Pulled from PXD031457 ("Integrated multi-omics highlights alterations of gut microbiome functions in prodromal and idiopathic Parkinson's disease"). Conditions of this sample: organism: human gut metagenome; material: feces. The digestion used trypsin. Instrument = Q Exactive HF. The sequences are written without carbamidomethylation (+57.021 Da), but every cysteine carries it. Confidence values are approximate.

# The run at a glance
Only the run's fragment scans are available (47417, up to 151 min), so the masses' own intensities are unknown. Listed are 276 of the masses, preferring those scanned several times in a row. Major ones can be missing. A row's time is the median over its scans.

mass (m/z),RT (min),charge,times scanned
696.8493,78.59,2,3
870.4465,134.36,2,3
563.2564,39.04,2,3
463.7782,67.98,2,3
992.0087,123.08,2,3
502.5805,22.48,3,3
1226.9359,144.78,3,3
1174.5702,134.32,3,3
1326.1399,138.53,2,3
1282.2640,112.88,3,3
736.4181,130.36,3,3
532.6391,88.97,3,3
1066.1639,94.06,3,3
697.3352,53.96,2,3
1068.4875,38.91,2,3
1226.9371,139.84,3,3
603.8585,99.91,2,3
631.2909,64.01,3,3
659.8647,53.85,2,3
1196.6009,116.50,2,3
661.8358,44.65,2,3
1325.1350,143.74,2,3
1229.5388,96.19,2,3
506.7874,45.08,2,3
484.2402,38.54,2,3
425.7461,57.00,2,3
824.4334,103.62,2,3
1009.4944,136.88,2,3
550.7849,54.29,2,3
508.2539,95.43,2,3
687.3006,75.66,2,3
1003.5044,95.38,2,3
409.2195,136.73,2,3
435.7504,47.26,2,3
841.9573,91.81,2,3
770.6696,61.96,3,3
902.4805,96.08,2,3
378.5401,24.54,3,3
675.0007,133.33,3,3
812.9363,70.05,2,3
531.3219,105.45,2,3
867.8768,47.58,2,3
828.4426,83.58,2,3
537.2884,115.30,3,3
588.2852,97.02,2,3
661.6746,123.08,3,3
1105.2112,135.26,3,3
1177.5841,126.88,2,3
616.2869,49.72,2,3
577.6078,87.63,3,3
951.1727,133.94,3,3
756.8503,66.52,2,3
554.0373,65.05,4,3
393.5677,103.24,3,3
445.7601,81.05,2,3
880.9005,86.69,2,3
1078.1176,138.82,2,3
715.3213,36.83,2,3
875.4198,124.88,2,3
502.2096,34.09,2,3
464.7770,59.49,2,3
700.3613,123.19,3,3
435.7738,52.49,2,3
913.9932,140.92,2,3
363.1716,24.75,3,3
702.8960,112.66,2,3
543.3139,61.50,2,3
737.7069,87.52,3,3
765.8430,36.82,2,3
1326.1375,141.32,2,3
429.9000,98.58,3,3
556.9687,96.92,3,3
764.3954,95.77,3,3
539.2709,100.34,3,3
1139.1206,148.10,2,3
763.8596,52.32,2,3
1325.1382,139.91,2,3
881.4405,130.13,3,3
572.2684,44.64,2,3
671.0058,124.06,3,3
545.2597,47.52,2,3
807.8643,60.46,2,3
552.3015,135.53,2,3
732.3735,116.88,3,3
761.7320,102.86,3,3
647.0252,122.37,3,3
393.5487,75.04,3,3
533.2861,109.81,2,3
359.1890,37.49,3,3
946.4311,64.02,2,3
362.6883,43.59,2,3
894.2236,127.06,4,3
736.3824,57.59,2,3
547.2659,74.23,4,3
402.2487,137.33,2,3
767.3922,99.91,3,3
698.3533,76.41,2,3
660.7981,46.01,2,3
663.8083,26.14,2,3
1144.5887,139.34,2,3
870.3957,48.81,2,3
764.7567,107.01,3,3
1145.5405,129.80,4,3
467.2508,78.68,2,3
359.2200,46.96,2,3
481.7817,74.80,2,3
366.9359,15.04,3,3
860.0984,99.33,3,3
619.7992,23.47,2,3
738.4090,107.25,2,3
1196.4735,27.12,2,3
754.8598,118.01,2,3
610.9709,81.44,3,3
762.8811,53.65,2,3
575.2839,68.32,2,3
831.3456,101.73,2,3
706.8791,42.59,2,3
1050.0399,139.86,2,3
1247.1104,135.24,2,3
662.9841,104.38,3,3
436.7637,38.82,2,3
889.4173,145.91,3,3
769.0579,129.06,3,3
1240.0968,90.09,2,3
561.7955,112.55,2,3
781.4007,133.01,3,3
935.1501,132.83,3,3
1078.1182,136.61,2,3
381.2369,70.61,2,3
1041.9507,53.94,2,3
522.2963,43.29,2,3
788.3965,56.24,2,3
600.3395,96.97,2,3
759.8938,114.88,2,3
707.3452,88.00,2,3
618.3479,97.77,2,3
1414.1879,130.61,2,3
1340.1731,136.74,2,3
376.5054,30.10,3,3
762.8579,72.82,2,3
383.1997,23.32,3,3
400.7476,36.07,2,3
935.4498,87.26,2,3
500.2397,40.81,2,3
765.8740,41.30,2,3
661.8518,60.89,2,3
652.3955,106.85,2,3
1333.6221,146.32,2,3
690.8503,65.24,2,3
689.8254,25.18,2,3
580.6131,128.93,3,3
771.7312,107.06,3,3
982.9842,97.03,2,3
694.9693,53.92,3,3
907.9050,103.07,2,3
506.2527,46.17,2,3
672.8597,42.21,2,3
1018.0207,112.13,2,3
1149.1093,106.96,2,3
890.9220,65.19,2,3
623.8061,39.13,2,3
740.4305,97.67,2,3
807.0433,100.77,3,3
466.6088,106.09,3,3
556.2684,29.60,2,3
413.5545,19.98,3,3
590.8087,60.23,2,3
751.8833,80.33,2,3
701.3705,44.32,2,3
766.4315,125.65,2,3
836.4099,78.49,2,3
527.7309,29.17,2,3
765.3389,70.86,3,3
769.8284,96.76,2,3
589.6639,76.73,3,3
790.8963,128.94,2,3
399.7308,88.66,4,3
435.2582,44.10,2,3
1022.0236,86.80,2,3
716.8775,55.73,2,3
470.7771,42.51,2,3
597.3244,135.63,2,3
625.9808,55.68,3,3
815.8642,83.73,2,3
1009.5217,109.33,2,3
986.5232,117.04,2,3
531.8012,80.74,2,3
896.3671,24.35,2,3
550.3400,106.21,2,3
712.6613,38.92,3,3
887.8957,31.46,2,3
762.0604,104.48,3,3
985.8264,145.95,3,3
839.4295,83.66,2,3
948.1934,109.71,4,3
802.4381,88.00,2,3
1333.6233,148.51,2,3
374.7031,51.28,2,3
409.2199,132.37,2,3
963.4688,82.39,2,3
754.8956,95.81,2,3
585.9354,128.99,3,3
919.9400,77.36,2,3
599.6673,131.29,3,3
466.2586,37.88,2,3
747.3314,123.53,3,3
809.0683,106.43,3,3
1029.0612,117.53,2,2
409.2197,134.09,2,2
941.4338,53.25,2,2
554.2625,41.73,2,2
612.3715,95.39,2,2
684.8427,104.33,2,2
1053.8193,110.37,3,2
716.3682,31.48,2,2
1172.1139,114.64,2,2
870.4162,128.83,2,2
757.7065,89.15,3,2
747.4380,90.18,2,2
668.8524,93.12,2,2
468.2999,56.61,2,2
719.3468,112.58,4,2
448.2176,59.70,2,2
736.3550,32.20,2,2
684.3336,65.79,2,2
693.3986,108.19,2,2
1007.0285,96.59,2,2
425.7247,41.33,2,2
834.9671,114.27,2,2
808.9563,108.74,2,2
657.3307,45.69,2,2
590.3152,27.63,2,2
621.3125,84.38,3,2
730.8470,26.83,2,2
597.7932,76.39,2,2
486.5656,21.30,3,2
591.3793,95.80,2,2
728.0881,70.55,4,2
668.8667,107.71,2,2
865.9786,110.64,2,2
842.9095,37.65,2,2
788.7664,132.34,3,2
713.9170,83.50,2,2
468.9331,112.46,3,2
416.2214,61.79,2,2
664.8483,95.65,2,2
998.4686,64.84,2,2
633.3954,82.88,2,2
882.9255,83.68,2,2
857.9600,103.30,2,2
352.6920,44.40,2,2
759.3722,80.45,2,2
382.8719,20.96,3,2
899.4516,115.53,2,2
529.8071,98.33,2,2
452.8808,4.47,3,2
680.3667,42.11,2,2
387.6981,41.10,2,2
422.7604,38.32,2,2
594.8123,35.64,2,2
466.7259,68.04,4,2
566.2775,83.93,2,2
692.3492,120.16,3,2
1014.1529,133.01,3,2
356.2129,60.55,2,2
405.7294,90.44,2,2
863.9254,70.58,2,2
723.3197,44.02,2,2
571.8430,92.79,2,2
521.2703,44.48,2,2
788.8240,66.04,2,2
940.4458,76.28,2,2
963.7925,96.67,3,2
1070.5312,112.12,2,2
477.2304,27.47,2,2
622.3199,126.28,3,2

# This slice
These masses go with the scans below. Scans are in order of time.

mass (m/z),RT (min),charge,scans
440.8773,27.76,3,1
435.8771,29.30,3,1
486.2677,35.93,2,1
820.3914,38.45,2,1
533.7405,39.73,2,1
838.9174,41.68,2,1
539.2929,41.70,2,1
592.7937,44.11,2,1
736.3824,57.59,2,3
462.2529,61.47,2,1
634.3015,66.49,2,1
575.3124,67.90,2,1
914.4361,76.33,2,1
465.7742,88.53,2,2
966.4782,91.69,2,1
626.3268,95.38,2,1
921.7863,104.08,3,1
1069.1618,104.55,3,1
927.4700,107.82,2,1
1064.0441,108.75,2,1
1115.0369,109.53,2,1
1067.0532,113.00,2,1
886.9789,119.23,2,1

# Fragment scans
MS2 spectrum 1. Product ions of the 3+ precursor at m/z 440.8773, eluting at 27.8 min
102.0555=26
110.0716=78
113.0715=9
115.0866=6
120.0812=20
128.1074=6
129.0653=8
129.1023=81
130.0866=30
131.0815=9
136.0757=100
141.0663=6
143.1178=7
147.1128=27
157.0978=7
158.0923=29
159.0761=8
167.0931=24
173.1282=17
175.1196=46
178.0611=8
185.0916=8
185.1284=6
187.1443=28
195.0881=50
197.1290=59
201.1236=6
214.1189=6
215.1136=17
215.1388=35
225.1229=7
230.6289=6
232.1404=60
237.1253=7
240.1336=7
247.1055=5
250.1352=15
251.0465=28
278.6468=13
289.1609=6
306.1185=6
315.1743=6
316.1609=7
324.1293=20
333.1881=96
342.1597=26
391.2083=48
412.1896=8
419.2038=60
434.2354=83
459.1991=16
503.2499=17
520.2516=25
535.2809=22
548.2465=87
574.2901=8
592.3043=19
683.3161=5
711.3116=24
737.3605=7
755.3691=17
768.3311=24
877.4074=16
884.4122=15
First choice: ELGHEYGTTTGR, probability 0.99
Marked peaks: 175.1196 is y1, 232.1404 is y2, 333.1881 is y3, 434.2354 is y4, 535.2809 is y5, 592.3043 is y6, 755.3691 is y7, 884.4122 is y8, 158.0923 is y1-17, 215.1136 is y2-17, 315.1743 is y3-18, 316.1609 is y3-17, 574.2901 is y6-18, 737.3605 is y7-18, 225.1229 is b2-18, 419.2038 is b4-18, 548.2465 is b5-18, 711.3116 is b6-18, 768.3311 is b7-18, 102.0555 is a1, 215.1388 is a2, 131.0815 is internal-GT-28, 141.0663 is internal-GT-18, 159.0761 is internal-GT, 167.0931 is internal-GH-28, 195.0881 is internal-GH, 306.1185 is internal-GHE-18, 324.1293 is internal-GHE, 110.0716 is imm H, 136.0757 is imm Y

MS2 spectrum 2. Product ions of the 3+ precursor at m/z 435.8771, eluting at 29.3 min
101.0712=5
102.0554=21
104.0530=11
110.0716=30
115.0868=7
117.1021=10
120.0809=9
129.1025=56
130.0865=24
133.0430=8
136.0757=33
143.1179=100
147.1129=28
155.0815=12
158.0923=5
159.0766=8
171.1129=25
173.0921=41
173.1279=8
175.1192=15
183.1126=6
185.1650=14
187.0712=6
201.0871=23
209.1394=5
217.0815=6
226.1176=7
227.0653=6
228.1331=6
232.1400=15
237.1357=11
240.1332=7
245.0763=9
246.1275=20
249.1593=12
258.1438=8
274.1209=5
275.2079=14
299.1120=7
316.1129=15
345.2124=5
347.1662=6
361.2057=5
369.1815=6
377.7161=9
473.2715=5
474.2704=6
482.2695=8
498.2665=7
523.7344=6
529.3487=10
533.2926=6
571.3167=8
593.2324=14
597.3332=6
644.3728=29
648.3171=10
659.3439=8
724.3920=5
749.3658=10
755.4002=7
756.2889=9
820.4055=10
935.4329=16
First choice: GLAEDATDEEKK, probability 0.99
Marked peaks: 147.1129 is y1, 275.2079 is y2, 533.2926 is y4, 648.3171 is y5, 749.3658 is y6, 820.4055 is y7, 935.4329 is y8, 171.1129 is b2, 129.1025 is y1-18, 130.0865 is y1-17, 258.1438 is y4-18(2+), 523.7344 is y9-18(2+), 143.1179 is a2, 316.1129 is internal-AED, 102.0554 is imm E

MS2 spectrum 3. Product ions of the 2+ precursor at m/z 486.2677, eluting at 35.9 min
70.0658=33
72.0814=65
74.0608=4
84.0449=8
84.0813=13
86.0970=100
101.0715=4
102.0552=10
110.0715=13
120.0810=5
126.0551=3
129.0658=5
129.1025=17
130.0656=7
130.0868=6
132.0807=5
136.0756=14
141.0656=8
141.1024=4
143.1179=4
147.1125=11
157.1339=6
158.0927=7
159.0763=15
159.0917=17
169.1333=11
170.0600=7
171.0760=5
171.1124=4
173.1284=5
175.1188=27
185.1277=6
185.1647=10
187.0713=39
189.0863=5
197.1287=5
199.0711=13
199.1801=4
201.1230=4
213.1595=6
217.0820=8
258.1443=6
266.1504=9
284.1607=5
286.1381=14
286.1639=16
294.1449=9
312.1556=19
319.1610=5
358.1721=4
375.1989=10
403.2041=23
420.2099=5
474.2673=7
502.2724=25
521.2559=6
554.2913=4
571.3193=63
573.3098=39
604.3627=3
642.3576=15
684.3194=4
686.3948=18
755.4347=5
First choice: GEVLAVGNGR, probability 0.99
Marked peaks: 175.1188 is y1, 403.2041 is y4, 502.2724 is y5, 573.3098 is y6, 686.3948 is y7, 187.0713 is b2, 286.1381 is b3, 158.0927 is y1-17, 159.0763 is a2, 258.1443 is a3, 143.1179 is internal-AV-28, 157.1339 is internal-LA-28, 171.1124 is internal-AV, 185.1277 is internal-LA, 185.1647 is internal-VL-28, 213.1595 is internal-VL, 72.0814 is imm V, 84.0449 is imm E-18, 86.0970 is imm L/I, 102.0552 is imm E

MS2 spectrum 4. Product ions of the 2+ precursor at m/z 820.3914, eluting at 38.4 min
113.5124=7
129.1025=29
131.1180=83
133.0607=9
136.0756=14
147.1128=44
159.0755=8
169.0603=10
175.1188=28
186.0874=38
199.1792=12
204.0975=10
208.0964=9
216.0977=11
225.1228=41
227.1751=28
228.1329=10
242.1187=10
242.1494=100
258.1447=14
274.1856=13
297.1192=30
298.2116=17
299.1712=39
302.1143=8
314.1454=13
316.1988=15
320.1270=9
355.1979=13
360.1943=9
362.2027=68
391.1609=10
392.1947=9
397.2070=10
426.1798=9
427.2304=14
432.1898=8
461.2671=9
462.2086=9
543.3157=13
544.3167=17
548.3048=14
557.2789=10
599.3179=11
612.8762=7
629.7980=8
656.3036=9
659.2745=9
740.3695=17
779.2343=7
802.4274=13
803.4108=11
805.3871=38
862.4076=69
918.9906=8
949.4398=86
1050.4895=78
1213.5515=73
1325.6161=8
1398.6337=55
First choice: LQGQYTSGPCSVSQK, probability 0.99
Marked peaks: 147.1128 is y1, 362.2027 is y3, 461.2671 is y4, 548.3048 is y5, 805.3871 is y7, 862.4076 is y8, 949.4398 is y9, 1050.4895 is y10, 1213.5515 is y11, 1398.6337 is y13, 242.1494 is b2, 299.1712 is b3, 427.2304 is b4, 129.1025 is y1-18, 258.1447 is y2-17, 225.1228 is b2-17, 186.0874 is internal-QG, 216.0977 is internal-SQ, 314.1454 is internal-QGQ, 136.0756 is imm Y

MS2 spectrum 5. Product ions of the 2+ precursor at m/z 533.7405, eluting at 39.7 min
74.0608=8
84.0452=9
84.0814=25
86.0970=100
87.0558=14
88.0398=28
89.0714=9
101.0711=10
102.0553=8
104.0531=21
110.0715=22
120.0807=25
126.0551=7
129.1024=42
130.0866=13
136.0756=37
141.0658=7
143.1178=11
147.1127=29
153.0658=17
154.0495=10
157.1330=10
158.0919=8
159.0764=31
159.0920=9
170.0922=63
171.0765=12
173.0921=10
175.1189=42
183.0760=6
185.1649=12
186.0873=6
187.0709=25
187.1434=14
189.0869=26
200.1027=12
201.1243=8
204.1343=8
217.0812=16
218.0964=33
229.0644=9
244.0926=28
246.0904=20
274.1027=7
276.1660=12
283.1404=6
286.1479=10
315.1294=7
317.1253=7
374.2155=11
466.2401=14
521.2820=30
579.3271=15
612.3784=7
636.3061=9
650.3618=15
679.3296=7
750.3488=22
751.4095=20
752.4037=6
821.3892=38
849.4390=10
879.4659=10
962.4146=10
First choice: NMANDFAQR, probability 0.99
Marked peaks: 175.1189 is y1, 374.2155 is y3, 521.2820 is y4, 636.3061 is y5, 750.3488 is y6, 821.3892 is y7, 246.0904 is b2, 317.1253 is b3, 158.0919 is y1-17, 286.1479 is y2-17, 229.0644 is b2-17, 87.0558 is a1, 218.0964 is a2, 84.0452 is imm Q-17, 88.0398 is imm D, 101.0711 is imm Q, 104.0531 is imm M, 120.0807 is imm F

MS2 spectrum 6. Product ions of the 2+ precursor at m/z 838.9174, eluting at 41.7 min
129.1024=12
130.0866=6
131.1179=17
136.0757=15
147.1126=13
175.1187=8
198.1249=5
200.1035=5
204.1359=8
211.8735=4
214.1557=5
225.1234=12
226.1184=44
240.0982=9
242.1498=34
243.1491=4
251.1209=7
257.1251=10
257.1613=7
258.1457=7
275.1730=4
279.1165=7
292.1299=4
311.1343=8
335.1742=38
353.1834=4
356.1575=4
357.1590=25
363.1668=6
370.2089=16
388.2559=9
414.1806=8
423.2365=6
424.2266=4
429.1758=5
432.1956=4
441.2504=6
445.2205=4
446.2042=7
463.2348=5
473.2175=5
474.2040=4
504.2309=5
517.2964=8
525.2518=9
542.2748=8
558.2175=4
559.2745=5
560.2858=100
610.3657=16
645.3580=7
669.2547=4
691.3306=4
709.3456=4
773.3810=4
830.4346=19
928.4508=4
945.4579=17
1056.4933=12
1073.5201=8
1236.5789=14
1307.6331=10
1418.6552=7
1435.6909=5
First choice: IQQAYQDGQQELQK, probability 0.99
Marked peaks: 147.1126 is y1, 275.1730 is y2, 388.2559 is y3, 517.2964 is y4, 645.3580 is y5, 830.4346 is y7, 945.4579 is y8, 1073.5201 is y9, 1236.5789 is y10, 1307.6331 is y11, 1435.6909 is y12, 242.1498 is b2, 370.2089 is b3, 441.2504 is b4, 129.1024 is y1-18, 130.0866 is y1-17, 257.1613 is y2-18, 258.1457 is y2-17, 928.4508 is y8-17, 1056.4933 is y9-17, 1418.6552 is y12-17, 709.3456 is y12-18(2+), 773.3810 is y13-18(2+), 225.1234 is b2-17, 353.1834 is b3-17, 423.2365 is b4-18, 424.2266 is b4-17, 214.1557 is a2, 363.1668 is internal-QAY, 429.1758 is internal-QDGQ, 136.0757 is imm Y

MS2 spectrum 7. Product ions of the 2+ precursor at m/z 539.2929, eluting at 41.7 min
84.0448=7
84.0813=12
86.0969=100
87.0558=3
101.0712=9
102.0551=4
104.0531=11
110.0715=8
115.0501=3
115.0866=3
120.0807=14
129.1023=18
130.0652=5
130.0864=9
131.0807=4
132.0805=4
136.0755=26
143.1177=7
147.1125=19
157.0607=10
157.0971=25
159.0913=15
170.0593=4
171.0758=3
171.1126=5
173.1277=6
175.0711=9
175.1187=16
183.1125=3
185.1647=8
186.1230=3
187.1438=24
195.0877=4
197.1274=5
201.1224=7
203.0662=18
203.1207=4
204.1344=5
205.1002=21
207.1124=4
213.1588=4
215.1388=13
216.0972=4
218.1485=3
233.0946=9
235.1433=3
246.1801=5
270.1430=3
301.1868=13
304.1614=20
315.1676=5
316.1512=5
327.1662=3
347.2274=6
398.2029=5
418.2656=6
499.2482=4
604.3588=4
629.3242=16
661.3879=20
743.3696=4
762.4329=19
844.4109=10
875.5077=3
First choice: SDLTGSVATVK, probability 0.99
Marked peaks: 147.1125 is y1, 246.1801 is y2, 347.2274 is y3, 418.2656 is y4, 604.3588 is y6, 661.3879 is y7, 762.4329 is y8, 875.5077 is y9, 203.0662 is b2, 316.1512 is b3, 129.1023 is y1-18, 130.0864 is y1-17, 175.0711 is a2, 315.1676 is internal-GSVA, 84.0813 is imm K-17, 86.0969 is imm L/I

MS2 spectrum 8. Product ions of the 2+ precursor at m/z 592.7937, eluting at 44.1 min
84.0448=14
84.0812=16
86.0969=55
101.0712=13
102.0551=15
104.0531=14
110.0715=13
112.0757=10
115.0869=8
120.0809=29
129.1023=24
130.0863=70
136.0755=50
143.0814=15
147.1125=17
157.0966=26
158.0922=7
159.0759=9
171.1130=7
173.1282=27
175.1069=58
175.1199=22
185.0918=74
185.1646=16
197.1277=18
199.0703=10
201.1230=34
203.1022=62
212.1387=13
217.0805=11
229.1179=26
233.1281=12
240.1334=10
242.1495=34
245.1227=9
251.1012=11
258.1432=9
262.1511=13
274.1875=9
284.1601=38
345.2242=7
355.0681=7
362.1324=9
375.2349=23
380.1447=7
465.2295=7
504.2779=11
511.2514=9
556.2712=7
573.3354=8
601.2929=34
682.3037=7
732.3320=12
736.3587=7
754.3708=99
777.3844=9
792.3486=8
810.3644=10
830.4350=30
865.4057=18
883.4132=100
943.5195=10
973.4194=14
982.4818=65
First choice: TTVEYSEISR, probability 0.99
Marked peaks: 175.1199 is y1, 262.1511 is y2, 375.2349 is y3, 504.2779 is y4, 754.3708 is y6, 883.4132 is y7, 982.4818 is y8, 203.1022 is b2, 158.0922 is y1-17, 245.1227 is y2-17, 736.3587 is y6-18, 865.4057 is y7-18, 185.0918 is b2-18, 284.1601 is b3-18, 792.3486 is b7-18, 175.1069 is a2, 173.1282 is internal-TV-28, 199.0703 is internal-SE-18, 201.1230 is internal-TV, 217.0805 is internal-SE, 229.1179 is internal-VE, 251.1012 is internal-YS, 362.1324 is internal-EYS-18, 380.1447 is internal-EYS, 84.0448 is imm E-18, 86.0969 is imm L/I, 102.0551 is imm E, 136.0755 is imm Y

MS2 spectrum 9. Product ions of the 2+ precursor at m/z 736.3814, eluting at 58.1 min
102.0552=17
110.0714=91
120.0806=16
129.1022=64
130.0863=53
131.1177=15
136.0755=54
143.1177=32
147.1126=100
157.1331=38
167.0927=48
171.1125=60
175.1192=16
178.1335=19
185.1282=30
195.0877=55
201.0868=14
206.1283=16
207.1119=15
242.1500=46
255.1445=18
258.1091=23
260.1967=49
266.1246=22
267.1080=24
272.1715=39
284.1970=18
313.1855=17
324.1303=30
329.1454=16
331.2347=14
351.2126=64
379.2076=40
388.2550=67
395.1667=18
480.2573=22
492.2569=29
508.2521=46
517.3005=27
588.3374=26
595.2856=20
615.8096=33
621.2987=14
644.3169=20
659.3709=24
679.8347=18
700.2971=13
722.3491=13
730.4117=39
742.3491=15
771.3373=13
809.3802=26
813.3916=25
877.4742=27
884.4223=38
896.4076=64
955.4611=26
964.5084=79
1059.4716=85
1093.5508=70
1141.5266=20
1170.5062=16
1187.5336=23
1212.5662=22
First choice: LAGHESFAAAEGAIK, probability 0.99
Marked peaks: 147.1126 is y1, 260.1967 is y2, 331.2347 is y3, 388.2550 is y4, 517.3005 is y5, 588.3374 is y6, 659.3709 is y7, 730.4117 is y8, 877.4742 is y9, 964.5084 is y10, 1093.5508 is y11, 615.8096 is y12(2+), 644.3169 is y13(2+), 679.8347 is y14(2+), 185.1282 is b2, 242.1500 is b3, 379.2076 is b4, 508.2521 is b5, 595.2856 is b6, 742.3491 is b7, 813.3916 is b8, 884.4223 is b9, 955.4611 is b10, 1141.5266 is b12, 1212.5662 is b13, 129.1022 is y1-18, 130.0863 is y1-17, 157.1331 is a2, 351.2126 is a4, 480.2573 is a5, 167.0927 is internal-GH-28, 195.0877 is internal-GH, 201.0868 is internal-AE, 258.1091 is internal-AEG, 266.1246 is internal-AGH, 267.1080 is internal-HE, 324.1303 is internal-GHE, 329.1454 is internal-AAEG, 395.1667 is internal-AGHE, 102.0552 is imm E, 110.0714 is imm H, 120.0806 is imm F

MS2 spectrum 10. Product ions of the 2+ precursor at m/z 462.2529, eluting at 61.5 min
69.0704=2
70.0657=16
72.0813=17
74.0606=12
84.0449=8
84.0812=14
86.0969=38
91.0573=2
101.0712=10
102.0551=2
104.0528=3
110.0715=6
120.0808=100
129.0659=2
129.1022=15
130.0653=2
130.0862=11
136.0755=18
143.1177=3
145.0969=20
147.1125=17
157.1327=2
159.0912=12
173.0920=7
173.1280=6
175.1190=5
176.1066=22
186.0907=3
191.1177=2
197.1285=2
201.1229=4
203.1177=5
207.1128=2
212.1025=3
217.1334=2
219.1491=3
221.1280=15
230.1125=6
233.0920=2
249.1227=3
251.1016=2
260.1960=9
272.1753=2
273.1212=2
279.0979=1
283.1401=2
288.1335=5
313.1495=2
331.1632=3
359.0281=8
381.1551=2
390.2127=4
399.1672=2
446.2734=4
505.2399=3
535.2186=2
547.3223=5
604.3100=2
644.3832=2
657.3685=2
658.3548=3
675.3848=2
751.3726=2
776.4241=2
First choice: FTQTWLK, probability 0.99
Marked peaks: 147.1125 is y1, 260.1960 is y2, 446.2734 is y3, 547.3223 is y4, 675.3848 is y5, 776.4241 is y6, 249.1227 is b2, 129.1022 is y1-18, 130.0862 is y1-17, 657.3685 is y5-18, 658.3548 is y5-17, 221.1280 is a2, 212.1025 is internal-TQ-18, 230.1125 is internal-TQ, 288.1335 is internal-TW, 313.1495 is internal-TQT-18, 331.1632 is internal-TQT, 74.0606 is imm T, 84.0449 is imm Q-17, 84.0812 is imm K-17, 86.0969 is imm L/I, 101.0712 is imm Q, 120.0808 is imm F, 159.0912 is imm W

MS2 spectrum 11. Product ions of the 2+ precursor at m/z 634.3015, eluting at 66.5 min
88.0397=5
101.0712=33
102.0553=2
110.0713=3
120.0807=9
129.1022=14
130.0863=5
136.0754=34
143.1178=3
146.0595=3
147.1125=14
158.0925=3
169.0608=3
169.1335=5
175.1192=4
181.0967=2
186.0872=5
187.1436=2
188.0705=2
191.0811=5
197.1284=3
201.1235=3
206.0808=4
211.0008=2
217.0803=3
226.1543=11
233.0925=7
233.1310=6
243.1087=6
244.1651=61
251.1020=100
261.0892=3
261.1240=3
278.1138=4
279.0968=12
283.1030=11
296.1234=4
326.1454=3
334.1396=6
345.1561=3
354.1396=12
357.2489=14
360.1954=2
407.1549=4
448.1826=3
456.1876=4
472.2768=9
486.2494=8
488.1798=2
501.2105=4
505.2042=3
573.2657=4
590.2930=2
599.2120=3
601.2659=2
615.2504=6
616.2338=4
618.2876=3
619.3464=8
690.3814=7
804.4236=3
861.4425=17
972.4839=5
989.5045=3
First choice: DYQGNAFDLPK, probability 0.99
Marked peaks: 147.1125 is y1, 244.1651 is y2, 357.2489 is y3, 472.2768 is y4, 619.3464 is y5, 690.3814 is y6, 804.4236 is y7, 861.4425 is y8, 989.5045 is y9, 279.0968 is b2, 407.1549 is b3, 129.1022 is y1-18, 130.0863 is y1-17, 226.1543 is y2-18, 972.4839 is y9-17, 486.2494 is y9-18(2+), 261.0892 is b2-18, 88.0397 is a1, 251.1020 is a2, 158.0925 is internal-QG-28, 186.0872 is internal-QG, 243.1087 is internal-GNA, 334.1396 is internal-AFD, 448.1826 is internal-NAFD, 101.0712 is imm Q, 120.0807 is imm F, 136.0754 is imm Y

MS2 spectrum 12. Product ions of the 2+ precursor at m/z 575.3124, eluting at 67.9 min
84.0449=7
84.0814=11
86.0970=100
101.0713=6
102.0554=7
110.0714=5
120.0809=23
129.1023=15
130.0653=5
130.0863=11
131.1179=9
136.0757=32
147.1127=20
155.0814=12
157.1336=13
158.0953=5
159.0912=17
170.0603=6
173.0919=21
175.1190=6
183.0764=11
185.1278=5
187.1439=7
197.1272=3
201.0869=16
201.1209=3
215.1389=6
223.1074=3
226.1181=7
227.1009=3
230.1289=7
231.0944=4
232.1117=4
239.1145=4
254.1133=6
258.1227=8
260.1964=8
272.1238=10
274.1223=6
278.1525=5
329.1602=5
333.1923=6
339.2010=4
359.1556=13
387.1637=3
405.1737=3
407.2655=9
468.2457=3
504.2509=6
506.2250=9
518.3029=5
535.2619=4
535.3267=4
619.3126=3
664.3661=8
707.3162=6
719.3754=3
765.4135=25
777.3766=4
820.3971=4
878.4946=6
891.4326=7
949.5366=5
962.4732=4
First choice: EAALTEQFIK, probability 0.99
Marked peaks: 147.1127 is y1, 260.1964 is y2, 407.2655 is y3, 535.3267 is y4, 664.3661 is y5, 765.4135 is y6, 878.4946 is y7, 949.5366 is y8, 201.0869 is b2, 272.1238 is b3, 129.1023 is y1-18, 130.0863 is y1-17, 183.0764 is b2-18, 254.1133 is b3-18, 468.2457 is b5-18, 102.0554 is a1, 173.0919 is a2, 157.1336 is internal-AL-28, 185.1278 is internal-AL, 187.1439 is internal-LT-28, 197.1272 is internal-LT-18, 215.1389 is internal-LT, 359.1556 is internal-TEQ, 387.1637 is internal-EQF-18, 405.1737 is internal-EQF, 506.2250 is internal-TEQF, 84.0449 is imm E-18, 84.0814 is imm K-17, 86.0970 is imm L/I, 101.0713 is imm Q, 120.0809 is imm F

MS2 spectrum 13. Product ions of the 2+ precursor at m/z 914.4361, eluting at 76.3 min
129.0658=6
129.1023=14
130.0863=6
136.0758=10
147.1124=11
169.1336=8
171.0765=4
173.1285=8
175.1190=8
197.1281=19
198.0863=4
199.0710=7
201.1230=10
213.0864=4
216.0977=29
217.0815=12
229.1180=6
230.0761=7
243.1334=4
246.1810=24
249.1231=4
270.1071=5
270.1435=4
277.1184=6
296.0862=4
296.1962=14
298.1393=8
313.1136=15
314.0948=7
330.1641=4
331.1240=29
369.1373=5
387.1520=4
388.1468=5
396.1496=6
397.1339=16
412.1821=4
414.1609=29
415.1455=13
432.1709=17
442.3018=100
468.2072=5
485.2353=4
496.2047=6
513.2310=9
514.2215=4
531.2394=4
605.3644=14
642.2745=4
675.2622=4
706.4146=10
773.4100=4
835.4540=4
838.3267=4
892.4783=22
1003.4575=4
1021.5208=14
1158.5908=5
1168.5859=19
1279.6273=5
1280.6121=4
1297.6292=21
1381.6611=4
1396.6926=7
First choice: TNDTVEFEGETYPVVK, probability 0.99
Marked peaks: 147.1124 is y1, 246.1810 is y2, 442.3018 is y4, 605.3644 is y5, 706.4146 is y6, 835.4540 is y7, 892.4783 is y8, 1021.5208 is y9, 1168.5859 is y10, 1297.6292 is y11, 1396.6926 is y12, 216.0977 is b2, 331.1240 is b3, 432.1709 is b4, 531.2394 is b5, 129.1023 is y1-18, 130.0863 is y1-17, 1279.6273 is y11-18, 1280.6121 is y11-17, 198.0863 is b2-18, 199.0710 is b2-17, 313.1136 is b3-18, 314.0948 is b3-17, 414.1609 is b4-18, 415.1455 is b4-17, 513.2310 is b5-18, 642.2745 is b6-18, 169.1336 is internal-PV-28, 173.1285 is internal-TV-28, 197.1281 is internal-PV, 201.1230 is internal-TV, 217.0815 is internal-DT, 229.1180 is internal-VE, 230.0761 is internal-ND, 249.1231 is internal-EF-28, 277.1184 is internal-EF, 296.1962 is internal-PVV, 330.1641 is internal-TVE, 136.0758 is imm Y

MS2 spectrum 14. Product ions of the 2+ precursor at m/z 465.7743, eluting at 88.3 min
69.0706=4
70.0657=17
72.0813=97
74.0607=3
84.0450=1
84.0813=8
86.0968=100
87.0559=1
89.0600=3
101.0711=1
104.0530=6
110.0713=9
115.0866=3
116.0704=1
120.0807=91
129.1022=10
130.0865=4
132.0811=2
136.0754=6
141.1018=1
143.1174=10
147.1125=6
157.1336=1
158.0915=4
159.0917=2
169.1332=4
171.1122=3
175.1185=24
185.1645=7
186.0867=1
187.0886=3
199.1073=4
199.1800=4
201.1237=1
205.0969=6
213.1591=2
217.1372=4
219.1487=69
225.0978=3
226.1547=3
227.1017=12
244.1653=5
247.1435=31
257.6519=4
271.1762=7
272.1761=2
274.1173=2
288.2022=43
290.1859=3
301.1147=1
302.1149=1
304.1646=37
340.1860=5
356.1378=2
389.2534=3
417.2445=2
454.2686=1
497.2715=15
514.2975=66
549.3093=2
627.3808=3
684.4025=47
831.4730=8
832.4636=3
First choice: no reliable match

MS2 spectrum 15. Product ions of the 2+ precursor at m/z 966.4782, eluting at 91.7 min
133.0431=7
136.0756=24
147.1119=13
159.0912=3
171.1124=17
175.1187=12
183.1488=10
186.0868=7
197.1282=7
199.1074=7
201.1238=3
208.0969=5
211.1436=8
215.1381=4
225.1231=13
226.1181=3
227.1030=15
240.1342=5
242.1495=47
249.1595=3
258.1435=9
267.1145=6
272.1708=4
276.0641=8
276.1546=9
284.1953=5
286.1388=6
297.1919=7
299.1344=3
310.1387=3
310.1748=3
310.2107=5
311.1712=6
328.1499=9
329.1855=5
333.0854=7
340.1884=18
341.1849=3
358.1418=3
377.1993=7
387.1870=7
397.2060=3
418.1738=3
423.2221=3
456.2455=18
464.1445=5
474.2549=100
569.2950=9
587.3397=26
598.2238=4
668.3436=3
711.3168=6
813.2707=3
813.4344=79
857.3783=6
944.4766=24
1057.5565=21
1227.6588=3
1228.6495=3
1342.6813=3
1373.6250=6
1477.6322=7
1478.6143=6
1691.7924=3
First choice: LQSTCDGILMPELPTEK, probability 0.99
Marked peaks: 147.1119 is y1, 276.1546 is y2, 377.1993 is y3, 474.2549 is y4, 587.3397 is y5, 813.4344 is y7, 944.4766 is y8, 1057.5565 is y9, 1227.6588 is y11, 1342.6813 is y12, 242.1495 is b2, 329.1855 is b3, 258.1435 is y2-18, 456.2455 is y4-18, 225.1231 is b2-17, 311.1712 is b3-18, 857.3783 is b8-18, 171.1124 is internal-GI, 183.1488 is internal-LP-28, 199.1074 is internal-PT, 211.1436 is internal-LP, 227.1030 is internal-PE, 276.0641 is internal-CD, 284.1953 is internal-GIL, 286.1388 is internal-DGI, 310.1387 is internal-PTE-18, 328.1499 is internal-PTE, 333.0854 is internal-CDG, 340.1884 is internal-PEL, 358.1418 is internal-MPE, 464.1445 is internal-STCD, 133.0431 is imm C(cam)

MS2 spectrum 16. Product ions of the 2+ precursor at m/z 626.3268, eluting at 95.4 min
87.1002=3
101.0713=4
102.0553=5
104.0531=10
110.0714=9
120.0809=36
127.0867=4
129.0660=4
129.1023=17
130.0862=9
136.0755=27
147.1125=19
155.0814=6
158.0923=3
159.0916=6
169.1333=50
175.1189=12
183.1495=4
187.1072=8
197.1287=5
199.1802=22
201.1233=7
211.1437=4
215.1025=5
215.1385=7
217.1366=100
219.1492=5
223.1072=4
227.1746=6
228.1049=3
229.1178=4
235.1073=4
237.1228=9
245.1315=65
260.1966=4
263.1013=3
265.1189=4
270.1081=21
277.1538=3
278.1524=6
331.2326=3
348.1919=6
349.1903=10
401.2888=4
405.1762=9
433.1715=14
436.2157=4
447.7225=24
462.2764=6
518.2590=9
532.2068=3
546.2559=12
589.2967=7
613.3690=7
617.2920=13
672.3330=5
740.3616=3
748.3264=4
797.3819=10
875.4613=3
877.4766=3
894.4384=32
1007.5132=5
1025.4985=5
First choice: IMLPGDYLAMK, probability 0.85; alternatively IMLPGDYIAMK, probability 0.15
Marked peaks (first sequence): 147.1125 is y1, 278.1524 is y2, 349.1903 is y3, 462.2764 is y4, 740.3616 is y6, 797.3819 is y7, 894.4384 is y8, 447.7225 is y8(2+), 1007.5132 is y9, 245.1315 is b2, 129.1023 is y1-18, 130.0862 is y1-17, 217.1366 is a2, 127.0867 is internal-PG-28, 155.0814 is internal-PG, 183.1495 is internal-LP-28, 211.1437 is internal-LP, 270.1081 is internal-PGD, 277.1538 is internal-YL, 348.1919 is internal-YLA, 433.1715 is internal-PGDY, 546.2559 is internal-PGDYL, 617.2920 is internal-PGDYLA, 104.0531 is imm M, 136.0755 is imm Y

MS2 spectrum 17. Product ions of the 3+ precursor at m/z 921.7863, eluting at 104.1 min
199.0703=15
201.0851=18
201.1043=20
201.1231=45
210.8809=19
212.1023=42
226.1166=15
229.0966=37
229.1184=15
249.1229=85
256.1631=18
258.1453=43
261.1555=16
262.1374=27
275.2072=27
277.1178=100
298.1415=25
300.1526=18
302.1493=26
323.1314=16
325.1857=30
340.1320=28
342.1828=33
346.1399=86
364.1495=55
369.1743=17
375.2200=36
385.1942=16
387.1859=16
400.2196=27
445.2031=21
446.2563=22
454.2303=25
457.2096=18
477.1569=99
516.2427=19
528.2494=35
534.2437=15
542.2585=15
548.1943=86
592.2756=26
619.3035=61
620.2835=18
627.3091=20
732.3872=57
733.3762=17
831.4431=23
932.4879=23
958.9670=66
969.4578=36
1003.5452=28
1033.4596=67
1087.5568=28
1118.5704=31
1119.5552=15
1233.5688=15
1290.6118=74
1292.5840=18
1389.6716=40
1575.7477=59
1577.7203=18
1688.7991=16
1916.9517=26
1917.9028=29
First choice: FESVAIAEPMLGEVGDDATVINDDKK, probability 0.99
Marked peaks: 275.2072 is y2, 619.3035 is y5, 732.3872 is y6, 1003.5452 is y9, 1118.5704 is y10, 1290.6118 is y12, 1389.6716 is y13, 1575.7477 is y15, 958.9670 is y18(2+), 277.1178 is b2, 364.1495 is b3, 346.1399 is b3-18, 445.2031 is b4-18, 516.2427 is b5-18, 249.1229 is a2, 201.0851 is internal-AE, 201.1231 is internal-TV, 229.1184 is internal-EV, 256.1631 is internal-AIA, 258.1453 is internal-SVA, 298.1415 is internal-AEP, 300.1526 is internal-LGE, 342.1828 is internal-PML, 387.1859 is internal-ESVA, 528.2494 is internal-PMLGE

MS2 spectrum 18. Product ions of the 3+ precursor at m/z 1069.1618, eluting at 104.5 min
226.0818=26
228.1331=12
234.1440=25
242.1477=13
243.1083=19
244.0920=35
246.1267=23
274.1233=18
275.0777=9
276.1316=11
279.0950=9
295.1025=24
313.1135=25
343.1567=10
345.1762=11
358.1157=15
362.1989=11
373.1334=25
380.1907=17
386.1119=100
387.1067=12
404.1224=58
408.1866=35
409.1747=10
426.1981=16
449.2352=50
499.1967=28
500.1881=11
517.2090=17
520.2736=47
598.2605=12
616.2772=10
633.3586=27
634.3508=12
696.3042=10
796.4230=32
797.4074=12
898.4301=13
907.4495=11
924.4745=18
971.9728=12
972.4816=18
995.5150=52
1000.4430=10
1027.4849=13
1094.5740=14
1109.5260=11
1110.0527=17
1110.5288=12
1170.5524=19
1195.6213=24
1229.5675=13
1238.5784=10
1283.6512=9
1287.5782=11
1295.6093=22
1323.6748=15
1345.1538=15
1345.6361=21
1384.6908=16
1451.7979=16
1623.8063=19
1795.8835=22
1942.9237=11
First choice: ENCLVDQEFQFGDGDKQTVAQYLASQSK, probability 0.99
Marked peaks: 234.1440 is y2, 362.1989 is y3, 449.2352 is y4, 520.2736 is y5, 633.3586 is y6, 796.4230 is y7, 924.4745 is y8, 995.5150 is y9, 1094.5740 is y10, 1195.6213 is y11, 1323.6748 is y12, 1451.7979 is y13, 1623.8063 is y15, 1795.8835 is y17, 898.4301 is y17(2+), 1942.9237 is y18, 971.9728 is y18(2+), 1109.5260 is y20(2+), 1295.6093 is y23(2+), 1345.1538 is y24(2+), 244.0920 is b2, 404.1224 is b3, 517.2090 is b4, 616.2772 is b5, 345.1762 is y3-17, 907.4495 is y8-17, 1027.4849 is y19-17(2+), 1229.5675 is y22-17(2+), 226.0818 is b2-18, 386.1119 is b3-18, 499.1967 is b4-18, 500.1881 is b4-17, 598.2605 is b5-18, 246.1267 is internal-CL-28, 274.1233 is internal-CL, 275.0777 is internal-NC, 276.1316 is internal-FQ, 373.1334 is internal-DQE, 972.4816 is y18(2+) iso1

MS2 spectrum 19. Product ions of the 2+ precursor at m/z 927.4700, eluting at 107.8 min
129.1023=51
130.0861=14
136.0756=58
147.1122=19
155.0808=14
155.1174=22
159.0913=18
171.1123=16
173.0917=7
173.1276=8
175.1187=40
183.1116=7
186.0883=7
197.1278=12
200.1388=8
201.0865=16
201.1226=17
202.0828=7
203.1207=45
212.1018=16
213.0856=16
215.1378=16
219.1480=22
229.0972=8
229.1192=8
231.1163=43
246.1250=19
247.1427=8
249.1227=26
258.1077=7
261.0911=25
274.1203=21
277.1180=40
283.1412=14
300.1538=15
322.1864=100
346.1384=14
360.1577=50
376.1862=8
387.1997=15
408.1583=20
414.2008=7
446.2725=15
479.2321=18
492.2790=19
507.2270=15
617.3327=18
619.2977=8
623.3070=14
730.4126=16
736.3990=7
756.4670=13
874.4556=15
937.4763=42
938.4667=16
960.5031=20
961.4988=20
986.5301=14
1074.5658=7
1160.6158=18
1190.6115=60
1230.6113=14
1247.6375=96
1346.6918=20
First choice: VMEFVGPGVSNLSVDFR with an M+1 precursor, probability 0.99
Marked peaks: 175.1187 is y1, 322.1864 is y2, 623.3070 is y5, 736.3990 is y6, 937.4763 is y8, 1190.6115 is y11, 1247.6375 is y12, 1346.6918 is y13, 231.1163 is b2, 360.1577 is b3, 507.2270 is b4, 1230.6113 is b12, 203.1207 is a2, 479.2321 is a4, 212.1018 is internal-GPG, 376.1862 is internal-EFV, 408.1583 is internal-MEF

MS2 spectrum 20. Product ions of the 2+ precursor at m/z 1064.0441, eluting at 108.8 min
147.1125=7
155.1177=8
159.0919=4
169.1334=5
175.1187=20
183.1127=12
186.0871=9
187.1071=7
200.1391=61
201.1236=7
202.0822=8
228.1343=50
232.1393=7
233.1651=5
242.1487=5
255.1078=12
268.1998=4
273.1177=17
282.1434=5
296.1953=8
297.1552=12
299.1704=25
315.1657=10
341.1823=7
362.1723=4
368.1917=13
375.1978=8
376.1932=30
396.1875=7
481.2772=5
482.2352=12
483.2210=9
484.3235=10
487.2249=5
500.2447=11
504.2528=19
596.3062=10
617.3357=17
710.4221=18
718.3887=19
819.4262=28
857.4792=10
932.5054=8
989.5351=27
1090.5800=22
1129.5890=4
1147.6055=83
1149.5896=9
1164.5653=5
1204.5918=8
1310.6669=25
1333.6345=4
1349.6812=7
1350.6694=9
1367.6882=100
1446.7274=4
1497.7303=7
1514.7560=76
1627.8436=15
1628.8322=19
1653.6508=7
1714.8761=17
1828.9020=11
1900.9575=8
First choice: NIANSLFGYGTGLTTLQGSGR, probability 0.99
Marked peaks: 175.1187 is y1, 232.1393 is y2, 376.1932 is y4, 504.2528 is y5, 617.3357 is y6, 718.3887 is y7, 819.4262 is y8, 932.5054 is y9, 989.5351 is y10, 1090.5800 is y11, 1147.6055 is y12, 1310.6669 is y13, 1367.6882 is y14, 1514.7560 is y15, 1627.8436 is y16, 1714.8761 is y17, 1828.9020 is y18, 228.1343 is b2, 299.1704 is b3, 500.2447 is b5, 487.2249 is y5-17, 1129.5890 is y12-18, 1349.6812 is y14-18, 1350.6694 is y14-17, 1497.7303 is y15-17, 282.1434 is b3-17, 396.1875 is b4-17, 482.2352 is b5-18, 483.2210 is b5-17, 596.3062 is b6-17, 200.1391 is a2, 183.1127 is internal-SL-18, 186.0871 is internal-AN, 201.1236 is internal-SL, 202.0822 is internal-NS, 242.1487 is internal-LQ, 255.1078 is internal-ANS-18, 273.1177 is internal-ANS, 297.1552 is internal-NSL-18, 315.1657 is internal-NSL

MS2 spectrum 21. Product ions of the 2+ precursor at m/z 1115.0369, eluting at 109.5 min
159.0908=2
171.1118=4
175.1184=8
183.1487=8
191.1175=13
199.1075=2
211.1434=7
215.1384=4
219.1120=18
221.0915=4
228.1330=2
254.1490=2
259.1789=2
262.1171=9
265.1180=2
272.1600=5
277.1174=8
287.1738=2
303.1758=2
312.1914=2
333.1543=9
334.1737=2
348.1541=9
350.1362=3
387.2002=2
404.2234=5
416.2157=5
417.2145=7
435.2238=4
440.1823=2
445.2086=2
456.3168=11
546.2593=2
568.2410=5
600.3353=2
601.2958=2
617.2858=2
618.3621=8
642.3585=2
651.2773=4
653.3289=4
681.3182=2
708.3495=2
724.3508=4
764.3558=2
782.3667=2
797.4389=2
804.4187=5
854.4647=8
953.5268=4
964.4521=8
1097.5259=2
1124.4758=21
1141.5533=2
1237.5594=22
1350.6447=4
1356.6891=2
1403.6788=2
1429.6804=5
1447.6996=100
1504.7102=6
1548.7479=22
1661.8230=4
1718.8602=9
First choice: AFEYGLTPIICCGETLTQR, probability 0.99
Marked peaks: 175.1184 is y1, 303.1758 is y2, 404.2234 is y3, 618.3621 is y5, 804.4187 is y7, 964.4521 is y8, 1124.4758 is y9, 1237.5594 is y10, 1350.6447 is y11, 1447.6996 is y12, 724.3508 is y12(2+), 1548.7479 is y13, 1661.8230 is y14, 1718.8602 is y15, 219.1120 is b2, 348.1541 is b3, 568.2410 is b5, 681.3182 is b6, 782.3667 is b7, 387.2002 is y3-17, 1429.6804 is y12-18, 764.3558 is b7-18, 191.1175 is a2, 653.3289 is a6, 171.1118 is internal-GL, 183.1487 is internal-PI-28, 199.1075 is internal-TP, 211.1434 is internal-PI, 215.1384 is internal-LT, 221.0915 is internal-YG, 254.1490 is internal-GLT-18, 272.1600 is internal-GLT, 277.1174 is internal-FE, 312.1914 is internal-LTP, 334.1737 is internal-YGL, 350.1362 is internal-EYG, 435.2238 is internal-YGLT, 440.1823 is internal-FEY

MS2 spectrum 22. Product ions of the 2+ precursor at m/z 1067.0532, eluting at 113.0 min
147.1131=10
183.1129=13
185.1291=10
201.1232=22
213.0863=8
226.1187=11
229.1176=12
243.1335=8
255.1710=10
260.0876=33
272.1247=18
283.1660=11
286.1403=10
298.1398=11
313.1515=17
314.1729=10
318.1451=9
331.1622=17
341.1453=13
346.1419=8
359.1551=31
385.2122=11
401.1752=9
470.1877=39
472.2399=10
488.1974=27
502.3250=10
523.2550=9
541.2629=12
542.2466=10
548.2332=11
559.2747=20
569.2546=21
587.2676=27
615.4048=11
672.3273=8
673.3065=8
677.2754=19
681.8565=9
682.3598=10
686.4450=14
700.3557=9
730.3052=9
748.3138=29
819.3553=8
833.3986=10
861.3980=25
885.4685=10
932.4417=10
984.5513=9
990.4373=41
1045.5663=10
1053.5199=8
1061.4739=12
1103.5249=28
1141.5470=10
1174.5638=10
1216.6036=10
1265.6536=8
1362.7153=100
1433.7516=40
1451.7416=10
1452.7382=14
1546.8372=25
First choice: EVSDGVIAPGYTEEALEILK, probability 0.99
Marked peaks: 147.1131 is y1, 502.3250 is y4, 615.4048 is y5, 686.4450 is y6, 1045.5663 is y9, 1265.6536 is y11, 1362.7153 is y12, 681.8565 is y12(2+), 1433.7516 is y13, 1546.8372 is y14, 229.1176 is b2, 488.1974 is b5, 587.2676 is b6, 700.3557 is b7, 298.1398 is b3-18, 470.1877 is b5-18, 569.2546 is b6-18, 201.1232 is a2, 559.2747 is a6, 226.1187 is internal-APG, 260.0876 is internal-SDG, 272.1247 is internal-DGV, 314.1729 is internal-EAL, 318.1451 is internal-PGY, 359.1551 is internal-VSDG, 548.2332 is internal-PGYTE, 677.2754 is internal-PGYTEE, 682.3598 is y12(2+) iso1

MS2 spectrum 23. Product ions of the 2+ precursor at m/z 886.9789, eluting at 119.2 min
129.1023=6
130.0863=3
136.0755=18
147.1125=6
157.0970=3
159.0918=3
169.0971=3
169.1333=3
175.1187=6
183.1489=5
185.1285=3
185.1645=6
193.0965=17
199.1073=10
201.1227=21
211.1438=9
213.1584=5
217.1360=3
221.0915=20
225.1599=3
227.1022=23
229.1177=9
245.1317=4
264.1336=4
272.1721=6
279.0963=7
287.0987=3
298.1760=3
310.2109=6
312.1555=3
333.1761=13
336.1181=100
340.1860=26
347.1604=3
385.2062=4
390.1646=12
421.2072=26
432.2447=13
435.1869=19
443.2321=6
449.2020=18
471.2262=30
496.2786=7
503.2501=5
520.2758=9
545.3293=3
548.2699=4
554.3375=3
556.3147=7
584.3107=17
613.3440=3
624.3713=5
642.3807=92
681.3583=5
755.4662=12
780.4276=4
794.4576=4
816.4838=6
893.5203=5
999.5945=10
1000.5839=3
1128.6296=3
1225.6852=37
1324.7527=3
First choice: GYDIVPEIMIPLVGEK, probability 0.99
Marked peaks: 147.1125 is y1, 333.1761 is y3, 432.2447 is y4, 545.3293 is y5, 642.3807 is y6, 755.4662 is y7, 999.5945 is y9, 1128.6296 is y10, 1225.6852 is y11, 613.3440 is y11(2+), 1324.7527 is y12, 221.0915 is b2, 336.1181 is b3, 449.2020 is b4, 548.2699 is b5, 129.1023 is y1-18, 130.0863 is y1-17, 624.3713 is y6-18, 193.0965 is a2, 421.2072 is a4, 520.2758 is a5, 157.0970 is internal-VG, 183.1489 is internal-IP-28, 185.1645 is internal-IV-28, 199.1073 is internal-PE-28, 201.1227 is internal-DI-28, 211.1438 is internal-IP, 213.1584 is internal-IV, 217.1360 is internal-IM-28, 227.1022 is internal-PE, 229.1177 is internal-DI, 245.1317 is internal-IM, 279.0963 is internal-YD, 310.2109 is internal-IVP, 340.1860 is internal-PEI, 471.2262 is internal-PEIM, 496.2786 is internal-PLVGE, 584.3107 is internal-PEIMI, 681.3583 is internal-PEIMIP, 136.0755 is imm Y

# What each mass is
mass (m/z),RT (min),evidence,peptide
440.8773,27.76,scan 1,ELGHEYGTTTGR
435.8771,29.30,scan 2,GLAEDATDEEKK
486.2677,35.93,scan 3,GEVLAVGNGR
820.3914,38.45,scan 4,LQGQYTSGPCSVSQK
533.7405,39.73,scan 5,NMANDFAQR
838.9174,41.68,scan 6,IQQAYQDGQQELQK
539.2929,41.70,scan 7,SDLTGSVATVK
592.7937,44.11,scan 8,TTVEYSEISR
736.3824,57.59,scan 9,LAGHESFAAAEGAIK
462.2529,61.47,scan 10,FTQTWLK
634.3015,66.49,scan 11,DYQGNAFDLPK
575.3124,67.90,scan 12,EAALTEQFIK
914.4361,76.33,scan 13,TNDTVEFEGETYPVVK
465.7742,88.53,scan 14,unknown
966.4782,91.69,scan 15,LQSTCDGILMPELPTEK
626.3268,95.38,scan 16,IMLPGDYLAMK
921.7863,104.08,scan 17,FESVAIAEPMLGEVGDDATVINDDKK
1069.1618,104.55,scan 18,ENCLVDQEFQFGDGDKQTVAQYLASQSK
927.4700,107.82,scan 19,VMEFVGPGVSNLSVDFR with an M+1 precursor
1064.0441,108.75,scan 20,NIANSLFGYGTGLTTLQGSGR
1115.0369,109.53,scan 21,AFEYGLTPIICCGETLTQR
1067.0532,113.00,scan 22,EVSDGVIAPGYTEEALEILK
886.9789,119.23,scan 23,GYDIVPEIMIPLVGEK